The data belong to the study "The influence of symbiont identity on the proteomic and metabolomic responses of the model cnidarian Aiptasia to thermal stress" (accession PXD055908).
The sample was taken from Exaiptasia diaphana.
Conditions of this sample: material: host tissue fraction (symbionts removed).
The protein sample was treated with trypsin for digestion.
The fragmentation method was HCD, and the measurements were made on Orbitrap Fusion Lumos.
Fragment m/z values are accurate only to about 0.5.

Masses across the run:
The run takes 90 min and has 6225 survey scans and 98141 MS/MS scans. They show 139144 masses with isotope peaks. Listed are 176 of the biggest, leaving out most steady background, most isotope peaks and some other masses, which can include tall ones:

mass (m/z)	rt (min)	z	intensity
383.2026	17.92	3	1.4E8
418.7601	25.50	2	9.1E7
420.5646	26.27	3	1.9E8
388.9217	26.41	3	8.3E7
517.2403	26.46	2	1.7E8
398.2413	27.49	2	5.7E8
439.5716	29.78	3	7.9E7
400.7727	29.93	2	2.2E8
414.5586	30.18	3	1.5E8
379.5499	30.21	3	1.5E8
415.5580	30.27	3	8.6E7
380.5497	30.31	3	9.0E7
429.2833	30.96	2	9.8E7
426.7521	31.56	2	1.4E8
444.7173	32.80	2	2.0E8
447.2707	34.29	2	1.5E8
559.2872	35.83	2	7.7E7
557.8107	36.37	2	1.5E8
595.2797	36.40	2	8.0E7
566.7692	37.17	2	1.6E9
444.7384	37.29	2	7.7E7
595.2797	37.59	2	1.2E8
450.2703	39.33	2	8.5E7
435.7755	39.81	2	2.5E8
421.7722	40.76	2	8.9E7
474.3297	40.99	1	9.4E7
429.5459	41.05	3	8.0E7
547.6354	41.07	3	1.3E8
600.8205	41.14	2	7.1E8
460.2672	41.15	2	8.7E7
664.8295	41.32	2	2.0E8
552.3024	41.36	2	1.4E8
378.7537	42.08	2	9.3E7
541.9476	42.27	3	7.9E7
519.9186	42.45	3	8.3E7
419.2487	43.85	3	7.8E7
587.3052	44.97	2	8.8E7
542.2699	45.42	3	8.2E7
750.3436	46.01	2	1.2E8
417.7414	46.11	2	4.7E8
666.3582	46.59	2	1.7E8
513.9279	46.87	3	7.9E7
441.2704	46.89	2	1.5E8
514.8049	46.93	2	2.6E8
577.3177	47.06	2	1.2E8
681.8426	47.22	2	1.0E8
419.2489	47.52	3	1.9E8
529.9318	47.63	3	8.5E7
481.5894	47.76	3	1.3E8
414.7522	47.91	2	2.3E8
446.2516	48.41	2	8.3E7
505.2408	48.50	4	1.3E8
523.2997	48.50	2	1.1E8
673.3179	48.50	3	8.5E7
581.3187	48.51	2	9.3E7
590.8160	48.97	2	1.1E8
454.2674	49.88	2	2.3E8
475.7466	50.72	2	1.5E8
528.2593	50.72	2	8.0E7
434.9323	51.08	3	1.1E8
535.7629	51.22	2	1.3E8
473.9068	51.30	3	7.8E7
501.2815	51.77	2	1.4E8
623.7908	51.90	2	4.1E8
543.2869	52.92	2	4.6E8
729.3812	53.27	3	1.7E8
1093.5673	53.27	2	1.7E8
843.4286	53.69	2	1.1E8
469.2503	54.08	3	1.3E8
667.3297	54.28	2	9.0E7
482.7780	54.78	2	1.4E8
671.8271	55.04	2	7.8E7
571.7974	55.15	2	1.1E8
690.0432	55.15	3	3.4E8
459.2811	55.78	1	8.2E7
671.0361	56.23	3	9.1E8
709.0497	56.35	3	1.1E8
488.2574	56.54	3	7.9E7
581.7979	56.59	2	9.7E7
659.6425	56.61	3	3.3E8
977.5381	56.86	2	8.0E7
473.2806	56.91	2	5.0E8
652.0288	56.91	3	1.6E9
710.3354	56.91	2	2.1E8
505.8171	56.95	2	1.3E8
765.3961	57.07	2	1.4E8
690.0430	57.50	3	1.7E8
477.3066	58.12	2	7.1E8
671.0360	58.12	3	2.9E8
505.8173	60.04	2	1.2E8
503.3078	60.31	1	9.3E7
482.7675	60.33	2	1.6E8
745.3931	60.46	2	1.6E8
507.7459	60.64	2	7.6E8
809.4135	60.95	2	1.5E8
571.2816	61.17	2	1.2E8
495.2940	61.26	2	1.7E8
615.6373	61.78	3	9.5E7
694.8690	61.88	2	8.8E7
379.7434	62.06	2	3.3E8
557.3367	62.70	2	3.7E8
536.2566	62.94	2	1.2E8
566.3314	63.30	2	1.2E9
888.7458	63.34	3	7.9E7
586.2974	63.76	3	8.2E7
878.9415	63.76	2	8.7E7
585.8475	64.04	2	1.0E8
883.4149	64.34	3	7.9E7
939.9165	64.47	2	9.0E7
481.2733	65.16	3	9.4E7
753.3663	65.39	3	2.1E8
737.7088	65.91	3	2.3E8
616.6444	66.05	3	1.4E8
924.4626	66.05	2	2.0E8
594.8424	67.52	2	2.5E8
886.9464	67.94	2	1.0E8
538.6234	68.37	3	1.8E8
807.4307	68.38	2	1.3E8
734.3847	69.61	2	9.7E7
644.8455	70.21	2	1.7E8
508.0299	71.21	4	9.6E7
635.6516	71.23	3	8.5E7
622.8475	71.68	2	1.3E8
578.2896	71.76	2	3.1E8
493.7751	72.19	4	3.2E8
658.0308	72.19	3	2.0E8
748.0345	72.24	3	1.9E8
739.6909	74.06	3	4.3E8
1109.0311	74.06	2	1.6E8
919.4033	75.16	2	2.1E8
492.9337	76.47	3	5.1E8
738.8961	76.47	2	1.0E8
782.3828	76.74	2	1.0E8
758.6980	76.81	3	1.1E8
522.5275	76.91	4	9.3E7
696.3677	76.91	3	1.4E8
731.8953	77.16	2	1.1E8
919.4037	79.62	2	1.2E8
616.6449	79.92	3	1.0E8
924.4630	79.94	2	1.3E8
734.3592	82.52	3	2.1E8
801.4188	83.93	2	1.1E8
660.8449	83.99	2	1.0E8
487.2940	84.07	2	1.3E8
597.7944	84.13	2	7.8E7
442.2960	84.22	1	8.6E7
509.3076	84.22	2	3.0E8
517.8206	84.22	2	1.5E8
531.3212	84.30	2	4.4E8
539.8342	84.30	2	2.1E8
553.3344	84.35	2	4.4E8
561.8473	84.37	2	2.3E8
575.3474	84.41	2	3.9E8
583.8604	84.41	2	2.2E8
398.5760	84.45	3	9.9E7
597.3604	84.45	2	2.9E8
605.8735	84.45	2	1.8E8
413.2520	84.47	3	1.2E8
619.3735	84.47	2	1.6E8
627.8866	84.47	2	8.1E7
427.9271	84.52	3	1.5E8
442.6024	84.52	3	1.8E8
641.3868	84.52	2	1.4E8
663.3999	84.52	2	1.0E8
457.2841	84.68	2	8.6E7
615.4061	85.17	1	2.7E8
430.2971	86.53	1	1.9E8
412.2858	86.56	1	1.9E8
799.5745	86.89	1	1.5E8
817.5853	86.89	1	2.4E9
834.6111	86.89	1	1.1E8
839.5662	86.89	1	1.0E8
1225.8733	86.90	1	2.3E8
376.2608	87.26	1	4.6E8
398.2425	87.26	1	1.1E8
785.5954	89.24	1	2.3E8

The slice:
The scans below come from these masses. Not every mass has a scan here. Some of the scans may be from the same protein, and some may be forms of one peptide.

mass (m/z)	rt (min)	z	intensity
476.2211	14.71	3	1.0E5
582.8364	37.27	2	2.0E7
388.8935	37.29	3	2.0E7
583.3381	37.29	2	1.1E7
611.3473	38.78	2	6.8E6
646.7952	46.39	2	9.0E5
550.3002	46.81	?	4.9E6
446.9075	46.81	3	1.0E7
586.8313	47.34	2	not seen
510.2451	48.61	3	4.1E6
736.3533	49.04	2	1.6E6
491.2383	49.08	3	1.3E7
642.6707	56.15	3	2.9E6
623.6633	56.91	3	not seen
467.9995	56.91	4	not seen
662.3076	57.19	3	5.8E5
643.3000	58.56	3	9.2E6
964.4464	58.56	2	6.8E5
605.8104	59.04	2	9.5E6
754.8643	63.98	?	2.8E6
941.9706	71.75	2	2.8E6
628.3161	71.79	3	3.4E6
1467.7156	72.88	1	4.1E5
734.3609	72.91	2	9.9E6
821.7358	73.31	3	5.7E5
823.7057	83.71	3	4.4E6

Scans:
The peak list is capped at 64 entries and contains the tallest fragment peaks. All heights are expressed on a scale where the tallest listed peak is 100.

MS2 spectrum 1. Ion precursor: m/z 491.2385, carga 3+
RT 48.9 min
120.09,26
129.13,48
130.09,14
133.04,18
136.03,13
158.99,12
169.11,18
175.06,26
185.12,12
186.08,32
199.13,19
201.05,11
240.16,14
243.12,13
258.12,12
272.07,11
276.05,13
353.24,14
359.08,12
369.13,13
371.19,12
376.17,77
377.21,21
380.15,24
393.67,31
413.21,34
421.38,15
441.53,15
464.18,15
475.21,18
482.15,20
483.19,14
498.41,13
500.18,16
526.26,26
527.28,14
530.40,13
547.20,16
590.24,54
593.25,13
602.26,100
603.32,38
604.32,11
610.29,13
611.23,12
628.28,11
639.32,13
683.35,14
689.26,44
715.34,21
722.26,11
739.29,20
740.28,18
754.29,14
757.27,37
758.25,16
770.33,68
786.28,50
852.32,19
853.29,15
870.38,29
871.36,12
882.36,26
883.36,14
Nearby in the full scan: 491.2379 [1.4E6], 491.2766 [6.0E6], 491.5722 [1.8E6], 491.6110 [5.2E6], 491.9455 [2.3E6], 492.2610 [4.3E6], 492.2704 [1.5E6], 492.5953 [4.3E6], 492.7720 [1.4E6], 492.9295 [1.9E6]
Assignment: DC[+57.0215]NSLGADIITHR
Reliability: probable, 90%
Close rivals: none close
Annotation:
175.06,y1
413.21,y3
526.26,y4
639.32,y5
754.29,y6
882.36,y8
498.41,y9++
276.05,b2
590.24,b5
530.40,b10++
883.36,y8 M+1

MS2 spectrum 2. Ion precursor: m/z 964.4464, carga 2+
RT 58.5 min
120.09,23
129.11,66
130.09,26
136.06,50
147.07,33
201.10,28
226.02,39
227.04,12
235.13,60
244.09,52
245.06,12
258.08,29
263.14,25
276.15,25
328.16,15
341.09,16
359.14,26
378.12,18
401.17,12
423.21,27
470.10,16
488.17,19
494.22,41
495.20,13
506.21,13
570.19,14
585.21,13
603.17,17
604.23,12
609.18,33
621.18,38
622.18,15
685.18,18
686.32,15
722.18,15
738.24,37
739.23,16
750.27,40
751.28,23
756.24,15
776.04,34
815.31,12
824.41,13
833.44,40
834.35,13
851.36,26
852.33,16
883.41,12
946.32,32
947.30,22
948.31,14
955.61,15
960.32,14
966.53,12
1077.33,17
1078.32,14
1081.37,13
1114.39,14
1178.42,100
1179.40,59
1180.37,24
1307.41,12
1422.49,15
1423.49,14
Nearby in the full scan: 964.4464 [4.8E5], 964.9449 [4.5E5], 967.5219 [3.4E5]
Assignment: YVDKDEPTEIEDAFEK
Reliability: secure, 99%
Close rivals: none close
Annotation:
147.07,y1
276.15,y2
423.21,y3
494.22,y4
609.18,y5
738.24,y6
851.36,y7
1081.37,y9
1178.42,y10
1307.41,y11
1422.49,y12
776.04,y13++
833.44,y14++
263.14,b2
378.12,b3
506.21,b4
621.18,b5
750.27,b6
1077.33,b9
129.11,y1-H2O
258.08,y2-H2O
488.17,b4-H2O
603.17,b5-H2O
235.13,a2
722.18,a6
955.61,prec-H2O++
120.09,F immonium
495.20,y4 M+1
622.18,b5 M+1
739.23,y6 M+1
751.28,b6 M+1
852.33,y7 M+1
1078.32,b9 M+1
1179.40,y10 M+1
1423.49,y12 M+1

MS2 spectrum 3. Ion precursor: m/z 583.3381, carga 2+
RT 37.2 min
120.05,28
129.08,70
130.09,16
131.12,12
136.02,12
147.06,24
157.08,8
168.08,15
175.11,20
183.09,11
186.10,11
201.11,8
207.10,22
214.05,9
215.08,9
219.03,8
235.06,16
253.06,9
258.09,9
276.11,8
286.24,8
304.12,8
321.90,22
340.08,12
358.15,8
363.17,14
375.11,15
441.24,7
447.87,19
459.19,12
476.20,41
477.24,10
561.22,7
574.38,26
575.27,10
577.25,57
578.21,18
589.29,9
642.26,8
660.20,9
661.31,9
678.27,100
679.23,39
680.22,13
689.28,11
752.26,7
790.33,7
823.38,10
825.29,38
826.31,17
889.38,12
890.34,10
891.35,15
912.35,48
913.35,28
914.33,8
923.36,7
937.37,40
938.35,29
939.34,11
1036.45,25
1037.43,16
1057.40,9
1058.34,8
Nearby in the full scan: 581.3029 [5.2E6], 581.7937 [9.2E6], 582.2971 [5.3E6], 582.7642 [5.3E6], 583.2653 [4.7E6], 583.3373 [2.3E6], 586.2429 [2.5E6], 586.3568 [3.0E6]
Assignment: KVNSFLLSEK picked at isotope +1
Reliability: secure, 99%
Close rivals: none close
Annotation:
147.06,y1
276.11,y2
363.17,y3
476.20,y4
589.29,y5
823.38,y7
937.37,y8
1036.45,y9
689.28,b6
889.38,b8
129.08,y1-H2O
258.09,y2-H2O
459.19,y4-NH3
286.24,y5-H2O++
120.05,F immonium
477.24,y4 M+1
938.35,y8 M+1
1037.43,y9 M+1

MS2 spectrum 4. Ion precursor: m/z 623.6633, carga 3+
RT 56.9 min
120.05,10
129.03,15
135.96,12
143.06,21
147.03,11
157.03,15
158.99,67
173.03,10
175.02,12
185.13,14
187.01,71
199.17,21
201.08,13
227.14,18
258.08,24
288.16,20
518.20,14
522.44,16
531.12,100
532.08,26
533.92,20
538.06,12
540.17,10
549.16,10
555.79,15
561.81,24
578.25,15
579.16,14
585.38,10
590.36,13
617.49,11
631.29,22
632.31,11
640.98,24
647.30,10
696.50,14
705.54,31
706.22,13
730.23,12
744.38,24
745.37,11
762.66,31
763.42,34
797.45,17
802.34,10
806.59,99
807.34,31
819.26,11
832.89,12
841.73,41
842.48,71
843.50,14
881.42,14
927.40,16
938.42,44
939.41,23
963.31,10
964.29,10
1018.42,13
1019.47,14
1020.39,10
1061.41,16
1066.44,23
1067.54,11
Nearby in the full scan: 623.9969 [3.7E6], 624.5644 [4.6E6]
Assignment: DAASDETLKGHLLTELR
Reliability: secure, 99%
Close rivals: none close
Annotation:
175.02,y1
288.16,y2
518.20,y4
631.29,y5
744.38,y6
881.42,y7
938.42,y8
533.92,y9++
590.36,y10++
640.98,y11++
705.54,y12++
763.42,y13++
806.59,y14++
841.73,y15++
187.01,b2
258.08,b3
157.03,y1-H2O
158.99,a2
632.31,y5 M+1
745.37,y6 M+1
939.41,y8 M+1

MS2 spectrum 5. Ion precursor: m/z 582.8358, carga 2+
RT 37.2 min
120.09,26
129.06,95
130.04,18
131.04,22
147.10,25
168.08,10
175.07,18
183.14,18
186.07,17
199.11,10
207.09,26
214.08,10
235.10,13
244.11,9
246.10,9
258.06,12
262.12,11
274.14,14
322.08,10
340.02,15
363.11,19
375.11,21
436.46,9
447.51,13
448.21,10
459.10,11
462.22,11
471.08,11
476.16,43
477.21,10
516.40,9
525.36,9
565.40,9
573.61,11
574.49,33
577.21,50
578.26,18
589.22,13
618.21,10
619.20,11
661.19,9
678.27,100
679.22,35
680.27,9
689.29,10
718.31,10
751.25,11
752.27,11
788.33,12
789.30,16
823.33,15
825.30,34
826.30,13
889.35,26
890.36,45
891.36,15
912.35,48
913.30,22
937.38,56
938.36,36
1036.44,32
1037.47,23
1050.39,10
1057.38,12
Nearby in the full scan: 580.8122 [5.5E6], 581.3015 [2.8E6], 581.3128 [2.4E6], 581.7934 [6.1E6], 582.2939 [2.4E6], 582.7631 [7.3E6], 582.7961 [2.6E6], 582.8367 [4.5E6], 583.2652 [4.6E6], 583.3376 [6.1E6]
Assignment: KVNSFLLSEK
Reliability: secure, 99%
Close rivals: none close
Annotation:
147.10,y1
363.11,y3
476.16,y4
589.22,y5
823.33,y7
937.38,y8
1036.44,y9
689.29,b6
889.35,b8
129.06,y1-H2O
258.06,y2-H2O
459.10,y4-NH3
718.31,y6-H2O
573.61,prec-H2O++
120.09,F immonium
477.21,y4 M+1
938.36,y8 M+1
1037.47,y9 M+1

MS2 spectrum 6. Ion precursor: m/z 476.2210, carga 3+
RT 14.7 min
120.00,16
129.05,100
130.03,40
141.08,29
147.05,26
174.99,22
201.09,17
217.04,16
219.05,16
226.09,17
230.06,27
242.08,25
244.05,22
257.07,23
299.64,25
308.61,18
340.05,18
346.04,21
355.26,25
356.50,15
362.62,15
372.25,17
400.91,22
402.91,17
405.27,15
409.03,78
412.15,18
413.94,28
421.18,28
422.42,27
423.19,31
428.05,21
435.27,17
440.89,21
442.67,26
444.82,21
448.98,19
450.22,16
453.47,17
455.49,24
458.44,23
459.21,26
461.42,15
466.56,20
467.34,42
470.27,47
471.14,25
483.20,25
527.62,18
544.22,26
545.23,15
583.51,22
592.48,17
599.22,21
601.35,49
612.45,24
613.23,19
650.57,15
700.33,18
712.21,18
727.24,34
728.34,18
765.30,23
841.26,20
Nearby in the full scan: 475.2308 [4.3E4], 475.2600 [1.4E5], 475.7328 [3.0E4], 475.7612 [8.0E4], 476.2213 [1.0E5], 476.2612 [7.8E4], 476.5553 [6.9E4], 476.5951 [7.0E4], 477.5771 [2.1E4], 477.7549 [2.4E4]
Assignment: TTHFVEGGDHGNR
Reliability: secure, 99%
Close rivals: none close
Annotation:
346.04,y3
483.20,y4
712.21,y7
841.26,y8
421.18,y8++
544.22,y10++
409.03,y11+++
340.05,b3
174.99,y1 or a2
470.27,prec-H2O+++
120.00,F immonium

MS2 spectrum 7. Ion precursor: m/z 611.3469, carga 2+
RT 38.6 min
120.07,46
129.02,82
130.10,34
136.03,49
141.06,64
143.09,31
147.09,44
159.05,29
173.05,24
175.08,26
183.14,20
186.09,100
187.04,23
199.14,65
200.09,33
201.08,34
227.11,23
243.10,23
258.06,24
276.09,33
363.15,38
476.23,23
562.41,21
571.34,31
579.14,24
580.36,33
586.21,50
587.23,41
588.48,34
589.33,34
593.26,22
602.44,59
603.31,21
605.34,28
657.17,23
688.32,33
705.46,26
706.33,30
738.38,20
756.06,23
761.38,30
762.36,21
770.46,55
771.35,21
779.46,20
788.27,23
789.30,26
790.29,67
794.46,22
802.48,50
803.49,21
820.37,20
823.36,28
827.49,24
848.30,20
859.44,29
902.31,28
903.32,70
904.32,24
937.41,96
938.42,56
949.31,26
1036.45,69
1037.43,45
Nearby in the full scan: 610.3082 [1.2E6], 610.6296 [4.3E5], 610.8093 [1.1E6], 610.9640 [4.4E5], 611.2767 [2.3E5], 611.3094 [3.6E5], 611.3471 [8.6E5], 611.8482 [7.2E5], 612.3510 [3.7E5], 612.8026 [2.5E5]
Relative to scan 5, the neutral mass is about 57.02 Da heavier. The peaks in common include scan 5's y1, y3, y4, y5, y7, y8 and y9.
Assignment: [+57.0215]-KVNSFLLSEK
Reliability: favoured, 70%
Close rivals: K[+57.0215]VNSFLLSEK (outside chance, 15%)
Positional isomers that this scan does not fully resolve.
Annotation (top candidate):
147.09,y1
276.09,y2
363.15,y3
476.23,y4
589.33,y5
823.36,y7
937.41,y8
1036.45,y9
186.09,b1
859.44,b7
129.02,y1-H2O
258.06,y2-H2O
605.34,a5
602.44,prec-H2O++
120.07,F immonium
938.42,y8 M+1
1037.43,y9 M+1

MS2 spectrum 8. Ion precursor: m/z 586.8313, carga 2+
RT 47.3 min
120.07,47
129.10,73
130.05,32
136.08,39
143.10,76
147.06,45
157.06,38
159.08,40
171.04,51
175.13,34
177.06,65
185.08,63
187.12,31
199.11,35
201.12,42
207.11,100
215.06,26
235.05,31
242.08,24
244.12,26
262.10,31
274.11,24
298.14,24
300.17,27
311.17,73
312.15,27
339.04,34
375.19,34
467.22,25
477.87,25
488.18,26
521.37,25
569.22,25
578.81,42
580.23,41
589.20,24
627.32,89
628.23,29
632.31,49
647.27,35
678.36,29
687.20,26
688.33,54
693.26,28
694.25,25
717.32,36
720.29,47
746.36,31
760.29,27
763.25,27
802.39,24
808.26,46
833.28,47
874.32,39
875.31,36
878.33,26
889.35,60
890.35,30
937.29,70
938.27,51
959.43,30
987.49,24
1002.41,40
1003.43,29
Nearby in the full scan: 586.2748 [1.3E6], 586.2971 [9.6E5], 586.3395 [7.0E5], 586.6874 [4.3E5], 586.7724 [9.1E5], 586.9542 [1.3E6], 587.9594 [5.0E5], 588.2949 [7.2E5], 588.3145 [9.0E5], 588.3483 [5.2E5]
Assignment: VALSDNAIIEK
Reliability: probable, 85%
Close rivals: none close
Annotation:
147.06,y1
687.20,y6
802.39,y7
889.35,y8
1002.41,y9
171.04,b2
129.10,y1-H2O
143.10,a2
890.35,y8 M+1
1003.43,y9 M+1

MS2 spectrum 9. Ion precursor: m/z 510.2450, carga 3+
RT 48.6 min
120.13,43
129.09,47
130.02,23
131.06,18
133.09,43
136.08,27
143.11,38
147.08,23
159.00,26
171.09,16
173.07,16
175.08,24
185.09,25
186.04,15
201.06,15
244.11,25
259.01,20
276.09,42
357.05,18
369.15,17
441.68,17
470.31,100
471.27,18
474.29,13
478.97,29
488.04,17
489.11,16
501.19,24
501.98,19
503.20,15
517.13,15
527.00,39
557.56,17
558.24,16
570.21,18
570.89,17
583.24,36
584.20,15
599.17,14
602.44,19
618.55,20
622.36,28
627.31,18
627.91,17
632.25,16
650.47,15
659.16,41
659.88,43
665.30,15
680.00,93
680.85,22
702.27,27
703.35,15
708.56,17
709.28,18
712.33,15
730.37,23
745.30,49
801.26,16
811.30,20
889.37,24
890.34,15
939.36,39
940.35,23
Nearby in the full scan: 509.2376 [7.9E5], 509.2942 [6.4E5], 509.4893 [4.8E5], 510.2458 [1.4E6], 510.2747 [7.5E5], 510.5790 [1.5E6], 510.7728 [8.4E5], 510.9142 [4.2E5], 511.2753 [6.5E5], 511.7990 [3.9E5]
Compared with scan 1, this peptide measures about 57.02 Da heavier. Recurring here: that scan's b2 and y1. Moved by the same mass, divided by the ion's charge: that scan's y4 to 583.24, y6 to 811.30, y8 to 939.36, y9++ to 527.00.
Assignment: DC[+57.0215]NSLGADIITH[+57.0215]R
Reliability: probable, 90%
Close rivals: none close
Annotation:
175.08,y1
369.15,y2
583.24,y4
811.30,y6
441.68,y7++
939.36,y8
527.00,y9++
570.21,y10++
627.31,y11++
276.09,b2
470.31,y3 or y8++
584.20,y4 M+1
940.35,y8 M+1

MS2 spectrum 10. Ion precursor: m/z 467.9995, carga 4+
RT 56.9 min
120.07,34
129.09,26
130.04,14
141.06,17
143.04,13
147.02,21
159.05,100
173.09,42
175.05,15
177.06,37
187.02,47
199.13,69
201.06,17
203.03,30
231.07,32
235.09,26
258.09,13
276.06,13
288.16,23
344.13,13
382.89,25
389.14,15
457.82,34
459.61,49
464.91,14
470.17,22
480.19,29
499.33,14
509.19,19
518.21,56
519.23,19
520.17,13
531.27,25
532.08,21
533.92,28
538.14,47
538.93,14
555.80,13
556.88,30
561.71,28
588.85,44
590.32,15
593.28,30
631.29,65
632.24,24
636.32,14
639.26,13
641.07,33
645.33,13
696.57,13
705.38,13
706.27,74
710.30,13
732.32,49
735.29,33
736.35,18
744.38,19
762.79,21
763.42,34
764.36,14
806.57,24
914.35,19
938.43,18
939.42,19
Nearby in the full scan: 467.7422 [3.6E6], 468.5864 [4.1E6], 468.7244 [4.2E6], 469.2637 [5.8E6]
The same neutral mass as scan 4, at another charge and at about the same time. Shared peaks include that scan's y5, y6, y8, y9++, y10++, y11++, y12++ and y14++.
Assignment: DAASDETLKGHLLTELR
Reliability: secure, 99%
Close rivals: none close
Annotation:
175.05,y1
288.16,y2
518.21,y4
631.29,y5
744.38,y6
938.43,y8
470.17,y8++
533.92,y9++
590.32,y10++
641.07,y11++
705.38,y12++
762.79,y13++
509.19,y13+++
806.57,y14++
538.14,y14+++
187.02,b2
258.09,b3
159.05,a2
519.23,y4 M+1
632.24,y5 M+1

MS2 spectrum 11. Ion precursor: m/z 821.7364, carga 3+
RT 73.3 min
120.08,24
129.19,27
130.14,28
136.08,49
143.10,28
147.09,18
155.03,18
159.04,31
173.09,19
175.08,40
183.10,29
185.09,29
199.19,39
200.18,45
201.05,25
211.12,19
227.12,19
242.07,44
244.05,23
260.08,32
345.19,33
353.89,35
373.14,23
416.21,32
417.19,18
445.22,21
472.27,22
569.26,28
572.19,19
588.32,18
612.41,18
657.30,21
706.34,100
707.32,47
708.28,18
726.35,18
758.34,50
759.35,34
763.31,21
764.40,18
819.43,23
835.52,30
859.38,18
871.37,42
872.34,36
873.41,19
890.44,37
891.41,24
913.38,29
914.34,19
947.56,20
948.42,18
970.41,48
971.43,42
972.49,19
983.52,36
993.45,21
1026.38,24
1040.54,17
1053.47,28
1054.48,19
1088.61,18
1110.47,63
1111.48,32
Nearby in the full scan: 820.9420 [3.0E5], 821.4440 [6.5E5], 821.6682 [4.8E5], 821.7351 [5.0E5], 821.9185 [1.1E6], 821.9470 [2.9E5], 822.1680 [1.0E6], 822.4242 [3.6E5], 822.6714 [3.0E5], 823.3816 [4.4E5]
Assignment: SLSPIAYESEVFM[+15.9949]SEHAPSPLR
Reliability: probable, 90%
Close rivals: none close
Annotation:
175.08,y1
472.27,y4
993.45,y9
758.34,y13++
983.52,y17++
183.10,b2-H2O
173.09,a2
260.08,a3
569.26,y5 or b6
1088.61,b20++ or y19++
120.08,F immonium
136.08,Y immonium

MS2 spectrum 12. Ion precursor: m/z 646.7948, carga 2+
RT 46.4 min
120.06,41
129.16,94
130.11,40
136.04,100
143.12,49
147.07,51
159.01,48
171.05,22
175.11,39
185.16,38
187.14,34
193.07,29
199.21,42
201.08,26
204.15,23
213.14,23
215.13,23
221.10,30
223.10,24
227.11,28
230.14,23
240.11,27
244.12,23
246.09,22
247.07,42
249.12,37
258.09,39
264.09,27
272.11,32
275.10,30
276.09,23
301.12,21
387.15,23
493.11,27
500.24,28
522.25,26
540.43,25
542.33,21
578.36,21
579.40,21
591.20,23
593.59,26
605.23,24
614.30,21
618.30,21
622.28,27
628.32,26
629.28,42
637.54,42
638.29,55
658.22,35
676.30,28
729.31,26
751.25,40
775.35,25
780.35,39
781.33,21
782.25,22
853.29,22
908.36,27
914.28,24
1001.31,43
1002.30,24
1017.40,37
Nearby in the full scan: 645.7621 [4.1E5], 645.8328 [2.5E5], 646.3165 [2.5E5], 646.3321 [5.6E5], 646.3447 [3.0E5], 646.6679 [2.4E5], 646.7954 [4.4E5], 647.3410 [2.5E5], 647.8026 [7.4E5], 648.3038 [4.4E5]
Assignment: QYSYEEAFQK
Reliability: secure, 99%
Close rivals: none close
Annotation:
147.07,y1
493.11,y4
622.28,y5
751.25,y6
914.28,y7
1001.31,y8
542.33,b4
605.23,y5-NH3
782.25,b6-H2O
853.29,b7-H2O
264.09,a2
275.10,y2 or b2-NH3
637.54,prec-H2O++
120.06,F immonium
136.04,Y immonium
1002.30,y8 M+1

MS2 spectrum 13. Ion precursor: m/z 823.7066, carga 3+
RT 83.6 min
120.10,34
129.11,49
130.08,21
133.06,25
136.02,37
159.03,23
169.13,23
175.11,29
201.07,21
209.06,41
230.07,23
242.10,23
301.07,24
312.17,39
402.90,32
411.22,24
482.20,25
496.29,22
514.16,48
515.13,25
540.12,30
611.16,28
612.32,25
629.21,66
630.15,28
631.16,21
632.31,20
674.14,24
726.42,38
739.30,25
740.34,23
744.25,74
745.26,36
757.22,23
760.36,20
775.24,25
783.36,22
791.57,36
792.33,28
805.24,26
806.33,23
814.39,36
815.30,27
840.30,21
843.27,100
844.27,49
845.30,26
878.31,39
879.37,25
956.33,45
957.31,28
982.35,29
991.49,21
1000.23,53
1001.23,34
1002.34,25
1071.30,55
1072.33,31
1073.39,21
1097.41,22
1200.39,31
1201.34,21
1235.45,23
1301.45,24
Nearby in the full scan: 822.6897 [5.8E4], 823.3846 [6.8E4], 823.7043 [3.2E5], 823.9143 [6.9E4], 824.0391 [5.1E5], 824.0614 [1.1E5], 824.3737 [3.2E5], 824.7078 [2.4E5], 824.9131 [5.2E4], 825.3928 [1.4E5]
Assignment: AHPAFNTTC[+57.0215]PATEDIVDFFC[+57.0215]R
Reliability: secure, 99%
Close rivals: none close
Annotation:
175.11,y1
482.20,y3
629.21,y4
744.25,y5
843.27,y6
956.33,y7
1071.30,y8
1200.39,y9
1301.45,y10
209.06,b2
739.30,b7
840.30,b8
1000.23,b9
1097.41,b10
757.22,b14++
611.16,y4-H2O
982.35,b9-H2O
540.12,b10-H2O++
805.24,b15-NH3++ or b15-H2O++
120.10,F immonium
630.15,y4 M+1
745.26,y5 M+1
844.27,y6 M+1
957.31,y7 M+1
1001.23,b9 M+1
1072.33,y8 M+1
1201.34,y9 M+1

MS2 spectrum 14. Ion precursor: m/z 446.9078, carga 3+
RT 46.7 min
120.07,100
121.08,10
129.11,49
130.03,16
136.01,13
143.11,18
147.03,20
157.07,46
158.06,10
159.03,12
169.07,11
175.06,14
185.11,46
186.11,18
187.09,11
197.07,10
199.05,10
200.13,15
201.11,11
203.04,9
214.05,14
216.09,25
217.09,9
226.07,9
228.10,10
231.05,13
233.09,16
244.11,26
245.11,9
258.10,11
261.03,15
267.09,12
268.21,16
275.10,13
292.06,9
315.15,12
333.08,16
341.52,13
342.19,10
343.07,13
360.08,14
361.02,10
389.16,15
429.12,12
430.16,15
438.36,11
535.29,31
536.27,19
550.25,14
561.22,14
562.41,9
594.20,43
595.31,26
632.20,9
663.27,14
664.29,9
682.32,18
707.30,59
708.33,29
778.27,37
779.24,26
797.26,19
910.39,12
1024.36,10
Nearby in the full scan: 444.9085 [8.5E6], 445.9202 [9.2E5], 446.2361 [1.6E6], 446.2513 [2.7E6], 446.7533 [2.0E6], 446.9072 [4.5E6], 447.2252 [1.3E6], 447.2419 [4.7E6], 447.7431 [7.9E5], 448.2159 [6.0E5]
Assignment: TNVNLDFPYKK
Reliability: secure, 99%
Close rivals: none close
Annotation:
147.03,y1
275.10,y2
438.36,y3
535.29,y4
268.21,y4++
682.32,y5
797.26,y6
910.39,y7
216.09,b2
315.15,b3
429.12,b4
129.11,y1-H2O
258.10,y2-NH3
199.05,b2-NH3
342.19,y5++ or y8+++
120.07,F immonium
136.01,Y immonium

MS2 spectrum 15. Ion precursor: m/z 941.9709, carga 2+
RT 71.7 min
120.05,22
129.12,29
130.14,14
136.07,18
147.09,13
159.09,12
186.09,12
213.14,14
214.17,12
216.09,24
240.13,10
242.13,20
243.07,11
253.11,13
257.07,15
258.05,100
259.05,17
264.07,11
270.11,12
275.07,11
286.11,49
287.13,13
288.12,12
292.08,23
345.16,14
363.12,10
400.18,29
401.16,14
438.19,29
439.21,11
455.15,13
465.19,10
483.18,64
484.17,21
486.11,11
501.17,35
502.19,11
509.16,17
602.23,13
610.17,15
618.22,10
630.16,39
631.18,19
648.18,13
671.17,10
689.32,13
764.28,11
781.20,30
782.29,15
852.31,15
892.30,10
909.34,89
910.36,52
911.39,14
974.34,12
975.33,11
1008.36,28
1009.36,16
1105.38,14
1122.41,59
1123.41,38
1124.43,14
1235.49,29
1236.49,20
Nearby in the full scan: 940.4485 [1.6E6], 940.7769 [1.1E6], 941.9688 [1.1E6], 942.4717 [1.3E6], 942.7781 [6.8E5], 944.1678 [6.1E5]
Assignment: [+57.0215]-DINTFINVGAGNTAYQK
Reliability: uncertain, 60%
Close rivals: D[+57.0215]INTFINVGAGNTAYQK (outside chance, 15%)
Positional isomers that this scan does not fully resolve.
Annotation (top candidate):
147.09,y1
275.07,y2
438.19,y3
509.16,y4
610.17,y5
781.20,y7
852.31,y8
909.34,y9
455.15,y9++
1008.36,y10
1122.41,y11
1235.49,y12
618.22,y12++
286.11,b2
400.18,b3
501.17,b4
648.18,b5
974.34,b8
257.07,y2-H2O
764.28,y7-NH3
892.30,y9-NH3
483.18,b4-H2O
630.16,b5-H2O
258.05,a2
120.05,F immonium
136.07,Y immonium
439.21,y3 M+1
502.19,b4 M+1
782.29,y7 M+1
910.36,y9 M+1
1009.36,y10 M+1
1123.41,y11 M+1
1236.49,y12 M+1

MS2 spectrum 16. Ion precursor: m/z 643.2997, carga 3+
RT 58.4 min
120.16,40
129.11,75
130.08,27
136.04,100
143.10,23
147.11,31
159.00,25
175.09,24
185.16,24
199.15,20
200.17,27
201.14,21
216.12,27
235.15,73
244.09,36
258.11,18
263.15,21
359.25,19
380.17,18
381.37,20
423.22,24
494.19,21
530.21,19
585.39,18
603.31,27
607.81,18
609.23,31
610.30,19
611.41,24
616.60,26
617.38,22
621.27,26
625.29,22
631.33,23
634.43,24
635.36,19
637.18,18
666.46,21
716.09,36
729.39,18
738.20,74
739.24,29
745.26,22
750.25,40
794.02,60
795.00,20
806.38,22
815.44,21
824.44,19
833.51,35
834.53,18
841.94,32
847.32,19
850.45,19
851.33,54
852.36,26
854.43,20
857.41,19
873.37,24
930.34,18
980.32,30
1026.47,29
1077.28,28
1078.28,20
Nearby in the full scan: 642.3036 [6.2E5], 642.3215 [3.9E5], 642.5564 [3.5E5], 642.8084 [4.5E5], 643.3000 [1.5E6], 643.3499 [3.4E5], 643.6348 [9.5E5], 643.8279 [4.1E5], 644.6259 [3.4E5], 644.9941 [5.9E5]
Same neutral mass as scan 2, at another charge and at about the same time. Shared peaks include that scan's b9, y1, y3, y4, y5, y6, y7 and y14++.
Assignment: YVDKDEPTEIEDAFEK
Reliability: secure, 99%
Close rivals: none close
Annotation:
147.11,y1
423.22,y3
494.19,y4
609.23,y5
738.20,y6
851.33,y7
980.32,y8
833.51,y14++
263.15,b2
621.27,b5
750.25,b6
847.32,b7
1077.28,b9
129.11,y1-H2O
258.11,y2-H2O
930.34,b8-H2O
530.21,b9-H2O++
235.15,a2
120.16,F immonium
136.04,Y immonium
739.24,y6 M+1
852.36,y7 M+1
1078.28,b9 M+1

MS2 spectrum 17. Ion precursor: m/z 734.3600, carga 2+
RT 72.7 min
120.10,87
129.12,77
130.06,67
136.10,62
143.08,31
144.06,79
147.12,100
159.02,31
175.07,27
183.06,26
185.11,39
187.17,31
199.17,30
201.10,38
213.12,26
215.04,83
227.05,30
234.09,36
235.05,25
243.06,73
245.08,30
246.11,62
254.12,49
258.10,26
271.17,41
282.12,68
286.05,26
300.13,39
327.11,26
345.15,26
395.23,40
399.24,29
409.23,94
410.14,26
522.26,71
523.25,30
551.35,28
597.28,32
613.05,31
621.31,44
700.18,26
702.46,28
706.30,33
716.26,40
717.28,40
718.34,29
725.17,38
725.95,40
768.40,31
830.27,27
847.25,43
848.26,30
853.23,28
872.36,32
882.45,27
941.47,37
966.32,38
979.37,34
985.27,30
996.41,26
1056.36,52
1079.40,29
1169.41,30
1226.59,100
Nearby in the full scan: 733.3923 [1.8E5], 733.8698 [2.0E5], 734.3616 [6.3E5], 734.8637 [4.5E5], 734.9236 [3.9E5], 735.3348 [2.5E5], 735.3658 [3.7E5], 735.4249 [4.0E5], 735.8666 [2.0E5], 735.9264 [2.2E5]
Assignment: [+42.0106]-AEDNNNFVIYVK
Reliability: secure, 99%
Close rivals: none close
Annotation:
147.12,y1
246.11,y2
409.23,y3
522.26,y4
621.31,y5
768.40,y6
882.45,y7
996.41,y8
243.06,b2
700.18,b6
847.25,b7
129.12,y1-H2O
830.27,b7-NH3
215.04,a2
725.17,prec-H2O++
120.10,F immonium
136.10,Y immonium
410.14,y3 M+1
523.25,y4 M+1
848.26,b7 M+1

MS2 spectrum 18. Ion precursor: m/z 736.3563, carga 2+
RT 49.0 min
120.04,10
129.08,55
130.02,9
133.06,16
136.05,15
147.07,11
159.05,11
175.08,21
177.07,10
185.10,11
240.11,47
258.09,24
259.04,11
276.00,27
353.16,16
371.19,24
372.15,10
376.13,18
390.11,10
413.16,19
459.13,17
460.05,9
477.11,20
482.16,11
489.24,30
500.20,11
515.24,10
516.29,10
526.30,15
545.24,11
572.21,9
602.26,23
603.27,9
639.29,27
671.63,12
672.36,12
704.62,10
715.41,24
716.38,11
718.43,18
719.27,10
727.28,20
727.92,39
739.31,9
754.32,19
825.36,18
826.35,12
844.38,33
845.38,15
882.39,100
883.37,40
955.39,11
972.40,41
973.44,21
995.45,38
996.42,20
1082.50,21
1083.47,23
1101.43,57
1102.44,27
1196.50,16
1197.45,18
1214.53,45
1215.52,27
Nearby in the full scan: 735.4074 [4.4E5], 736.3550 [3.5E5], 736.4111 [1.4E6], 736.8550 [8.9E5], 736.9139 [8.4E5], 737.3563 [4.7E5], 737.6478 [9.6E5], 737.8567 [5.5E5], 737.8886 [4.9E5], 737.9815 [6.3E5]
The same neutral mass as scan 1, in a different charge state and at about the same time. Recurring here: scan 1's b2, y1, y3, y4, y5, y6 and y8.
Assignment: DC[+57.0215]NSLGADIITHR
Reliability: secure, 99%
Close rivals: none close
Annotation:
175.08,y1
413.16,y3
526.30,y4
639.29,y5
754.32,y6
825.36,y7
882.39,y8
995.45,y9
1082.50,y10
1196.50,y11
276.00,b2
390.11,b3
477.11,b4
489.24,y9-H2O++
459.13,b4-H2O
572.21,b5-H2O
727.28,prec-H2O++
826.35,y7 M+1
883.37,y8 M+1
996.42,y9 M+1

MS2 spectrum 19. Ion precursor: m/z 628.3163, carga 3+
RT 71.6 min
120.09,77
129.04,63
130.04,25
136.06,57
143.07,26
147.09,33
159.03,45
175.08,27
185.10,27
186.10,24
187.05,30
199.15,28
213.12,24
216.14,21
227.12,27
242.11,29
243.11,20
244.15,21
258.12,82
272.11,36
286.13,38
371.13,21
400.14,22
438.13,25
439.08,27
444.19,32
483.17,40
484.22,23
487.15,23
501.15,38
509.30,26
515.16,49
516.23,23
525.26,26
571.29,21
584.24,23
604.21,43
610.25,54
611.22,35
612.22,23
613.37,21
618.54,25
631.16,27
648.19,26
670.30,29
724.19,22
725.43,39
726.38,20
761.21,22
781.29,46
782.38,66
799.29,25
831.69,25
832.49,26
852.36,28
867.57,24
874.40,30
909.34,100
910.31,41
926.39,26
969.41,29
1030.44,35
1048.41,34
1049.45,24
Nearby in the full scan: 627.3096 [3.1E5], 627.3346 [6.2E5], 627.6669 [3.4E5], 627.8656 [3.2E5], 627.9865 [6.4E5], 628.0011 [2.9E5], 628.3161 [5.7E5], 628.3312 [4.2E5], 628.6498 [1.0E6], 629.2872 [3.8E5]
Assignment: [+57.0215]-DINTFINVGAGNTAYQK
Reliability: uncertain, 50%
Close rivals: D[+57.0215]INTFINVGAGNTAYQK (outside chance, 20%)
Positional isomers that this scan does not fully resolve.
Annotation (top candidate):
147.09,y1
438.13,y3
509.30,y4
610.25,y5
724.19,y6
781.29,y7
852.36,y8
909.34,y9
618.54,y12++
799.29,y15++
286.13,b2
400.14,b3
501.15,b4
648.19,b5
761.21,b6
129.04,y1-H2O
483.17,b4-H2O
631.16,b5-NH3
571.29,b11-H2O++
258.12,a2
120.09,F immonium
136.06,Y immonium
910.31,y9 M+1

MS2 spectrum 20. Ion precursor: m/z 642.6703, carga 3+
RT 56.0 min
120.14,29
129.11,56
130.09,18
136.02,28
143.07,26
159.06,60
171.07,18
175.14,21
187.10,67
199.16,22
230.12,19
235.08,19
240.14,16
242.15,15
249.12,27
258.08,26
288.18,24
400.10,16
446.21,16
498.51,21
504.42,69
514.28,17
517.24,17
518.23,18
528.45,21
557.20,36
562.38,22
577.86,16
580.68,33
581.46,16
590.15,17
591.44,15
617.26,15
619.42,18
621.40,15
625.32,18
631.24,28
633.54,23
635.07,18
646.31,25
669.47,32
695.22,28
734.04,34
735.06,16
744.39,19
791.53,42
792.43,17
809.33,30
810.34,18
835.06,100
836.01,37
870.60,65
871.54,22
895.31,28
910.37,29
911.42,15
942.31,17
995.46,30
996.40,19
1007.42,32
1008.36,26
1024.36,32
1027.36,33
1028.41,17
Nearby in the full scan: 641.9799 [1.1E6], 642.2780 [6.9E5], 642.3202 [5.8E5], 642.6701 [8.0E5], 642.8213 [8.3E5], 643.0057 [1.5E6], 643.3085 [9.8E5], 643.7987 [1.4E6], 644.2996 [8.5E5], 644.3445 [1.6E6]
Assignment: unknown

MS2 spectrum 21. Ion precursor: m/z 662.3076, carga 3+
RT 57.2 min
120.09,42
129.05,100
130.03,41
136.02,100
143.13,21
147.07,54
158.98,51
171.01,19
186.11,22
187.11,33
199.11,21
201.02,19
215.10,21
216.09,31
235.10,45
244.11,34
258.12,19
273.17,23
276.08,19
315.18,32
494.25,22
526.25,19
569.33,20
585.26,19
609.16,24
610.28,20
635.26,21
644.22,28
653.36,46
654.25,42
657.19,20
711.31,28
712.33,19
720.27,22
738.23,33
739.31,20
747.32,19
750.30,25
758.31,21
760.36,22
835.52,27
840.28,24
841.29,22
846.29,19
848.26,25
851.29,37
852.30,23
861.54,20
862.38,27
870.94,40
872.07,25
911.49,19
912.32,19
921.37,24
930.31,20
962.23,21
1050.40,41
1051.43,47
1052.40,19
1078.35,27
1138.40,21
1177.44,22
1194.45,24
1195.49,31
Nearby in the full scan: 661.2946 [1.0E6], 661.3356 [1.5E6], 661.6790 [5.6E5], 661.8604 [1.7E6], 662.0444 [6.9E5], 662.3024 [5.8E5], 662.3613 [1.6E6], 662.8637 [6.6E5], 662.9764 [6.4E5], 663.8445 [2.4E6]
Relative to scan 2, this peptide measures about 57.02 Da heavier. The peaks in common include that scan's b6, y1, y2, y4, y5, y6 and y7. Moved by the same mass, divided by the ion's charge: that scan's y9 to 1138.40, y14++ to 862.38.
Assignment: YVDKDEPTE[+57.0215]IEDAFEK
Reliability: uncertain, 60%
Close rivals: [+57.0215]-YVDKDEPTEIEDAFEK (outside chance, 10%)
Positional isomers that this scan does not fully resolve.
Annotation (top candidate):
147.07,y1
276.08,y2
494.25,y4
609.16,y5
738.23,y6
851.29,y7
1138.40,y9
862.38,y14++
750.30,b6
129.05,y1-H2O
258.12,y2-H2O
720.27,y6-H2O
930.31,b8-H2O
846.29,b14-H2O++
235.10,a2
120.09,F immonium
136.02,Y immonium
739.31,y6 M+1
852.30,y7 M+1

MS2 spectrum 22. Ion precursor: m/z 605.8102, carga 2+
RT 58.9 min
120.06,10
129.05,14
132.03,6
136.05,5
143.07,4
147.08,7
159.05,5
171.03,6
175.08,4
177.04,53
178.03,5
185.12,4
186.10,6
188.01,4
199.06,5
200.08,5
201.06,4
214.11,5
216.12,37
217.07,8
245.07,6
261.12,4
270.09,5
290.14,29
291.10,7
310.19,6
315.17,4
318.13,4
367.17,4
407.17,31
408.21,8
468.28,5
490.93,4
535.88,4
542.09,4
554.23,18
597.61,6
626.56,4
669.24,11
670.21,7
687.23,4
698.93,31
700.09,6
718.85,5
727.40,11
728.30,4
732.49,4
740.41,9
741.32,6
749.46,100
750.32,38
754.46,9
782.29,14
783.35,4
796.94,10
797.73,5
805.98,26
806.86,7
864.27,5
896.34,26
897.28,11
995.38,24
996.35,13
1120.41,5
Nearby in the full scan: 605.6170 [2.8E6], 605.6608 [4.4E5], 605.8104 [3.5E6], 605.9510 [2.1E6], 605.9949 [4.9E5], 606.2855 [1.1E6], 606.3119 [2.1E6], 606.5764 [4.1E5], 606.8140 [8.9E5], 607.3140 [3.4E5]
Compared with scan 14, the neutral mass is about 128.10 Da lighter. The peaks in common include that scan's b2, b3 and y1. Moved by the same mass: that scan's y3 to 310.19 (y2 here), y4 to 407.17 (y3 here), y5 to 554.23 (y4 here), y6 to 669.24 (y5 here), y7 to 782.29 (y6 here).
Assignment: TNVNLDFPYK
Reliability: secure, 99%
Close rivals: none close
Annotation:
147.08,y1
310.19,y2
407.17,y3
554.23,y4
669.24,y5
782.29,y6
896.34,y7
995.38,y8
216.12,b2
315.17,b3
542.09,b5
129.05,y1-H2O
199.06,b2-NH3
188.01,a2
120.06,F immonium
136.05,Y immonium
408.21,y3 M+1
783.35,y6 M+1
897.28,y7 M+1
996.35,y8 M+1

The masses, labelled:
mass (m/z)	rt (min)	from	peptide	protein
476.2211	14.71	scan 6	TTHFVEGGDHGNR	Large ribosomal subunit protein uL30 (A0A913YHM2)
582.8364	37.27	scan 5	KVNSFLLSEK	GST C-terminal domain-containing protein (A0A913XX41)
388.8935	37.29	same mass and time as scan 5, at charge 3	KVNSFLLSEK	GST C-terminal domain-containing protein (A0A913XX41)
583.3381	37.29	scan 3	KVNSFLLSEK picked at isotope +1	GST C-terminal domain-containing protein (A0A913XX41)
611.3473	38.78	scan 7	[+57.0215]-KVNSFLLSEK (site uncertain)	GST C-terminal domain-containing protein (A0A913XX41)
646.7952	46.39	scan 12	QYSYEEAFQK	Acyl-CoA synthetase short-chain family member 3, mitochondrial (A0A913WRD6)
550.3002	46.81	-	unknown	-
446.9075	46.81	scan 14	TNVNLDFPYKK	GST C-terminal domain-containing protein (A0A913XX41)
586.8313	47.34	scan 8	VALSDNAIIEK	Large ribosomal subunit protein uL30 (A0A913YHM2)
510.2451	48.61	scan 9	DC[+57.0215]NSLGADIITH[+57.0215]R	GST C-terminal domain-containing protein (A0A913XX41)
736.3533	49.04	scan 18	DC[+57.0215]NSLGADIITHR	GST C-terminal domain-containing protein (A0A913XX41)
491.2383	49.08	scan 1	DC[+57.0215]NSLGADIITHR	GST C-terminal domain-containing protein (A0A913XX41)
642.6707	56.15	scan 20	unknown	-
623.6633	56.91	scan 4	DAASDETLKGHLLTELR	GST C-terminal domain-containing protein (A0A913XX41)
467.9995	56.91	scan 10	DAASDETLKGHLLTELR	GST C-terminal domain-containing protein (A0A913XX41)
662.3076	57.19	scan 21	YVDKDEPTE[+57.0215]IEDAFEK (uncertain)	GST C-terminal domain-containing protein (A0A913XX41), if the peptide is right
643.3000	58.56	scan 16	YVDKDEPTEIEDAFEK	GST C-terminal domain-containing protein (A0A913XX41)
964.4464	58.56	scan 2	YVDKDEPTEIEDAFEK	GST C-terminal domain-containing protein (A0A913XX41)
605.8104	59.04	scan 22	TNVNLDFPYK	GST C-terminal domain-containing protein (A0A913XX41)
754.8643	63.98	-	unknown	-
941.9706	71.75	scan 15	[+57.0215]-DINTFINVGAGNTAYQK (uncertain)	GST C-terminal domain-containing protein (A0A913XX41), if the peptide is right
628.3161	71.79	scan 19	[+57.0215]-DINTFINVGAGNTAYQK (uncertain)	GST C-terminal domain-containing protein (A0A913XX41), if the peptide is right
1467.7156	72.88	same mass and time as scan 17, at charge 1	[+42.0106]-AEDNNNFVIYVK	GST C-terminal domain-containing protein (A0A913XX41)
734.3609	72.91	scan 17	[+42.0106]-AEDNNNFVIYVK	GST C-terminal domain-containing protein (A0A913XX41)
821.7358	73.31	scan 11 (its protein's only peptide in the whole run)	SLSPIAYESEVFM[+15.9949]SEHAPSPLR	Endothelin-converting enzyme 1 (A0A913X0Z7) (rests on one peptide)
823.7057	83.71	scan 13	AHPAFNTTC[+57.0215]PATEDIVDFFC[+57.0215]R	GST C-terminal domain-containing protein (A0A913XX41)

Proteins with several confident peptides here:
- Scans 1, 2, 3, 4, 5, 7, 9, 10, 13, 14, 16, 17, 18 and 22: 8 peptides of GST C-terminal domain-containing protein (A0A913XX41). These scans cover residues 2-13, 18-30, 55-65, 77-92, 129-155 and 213-233 of its 269 residues. Scans 15, 19 and 21 may belong here too.
- Scans 6 and 8: 2 peptides of Large ribosomal subunit protein uL30 (A0A913YHM2). These scans cover residues 99-109 and 156-168 of its 180 residues.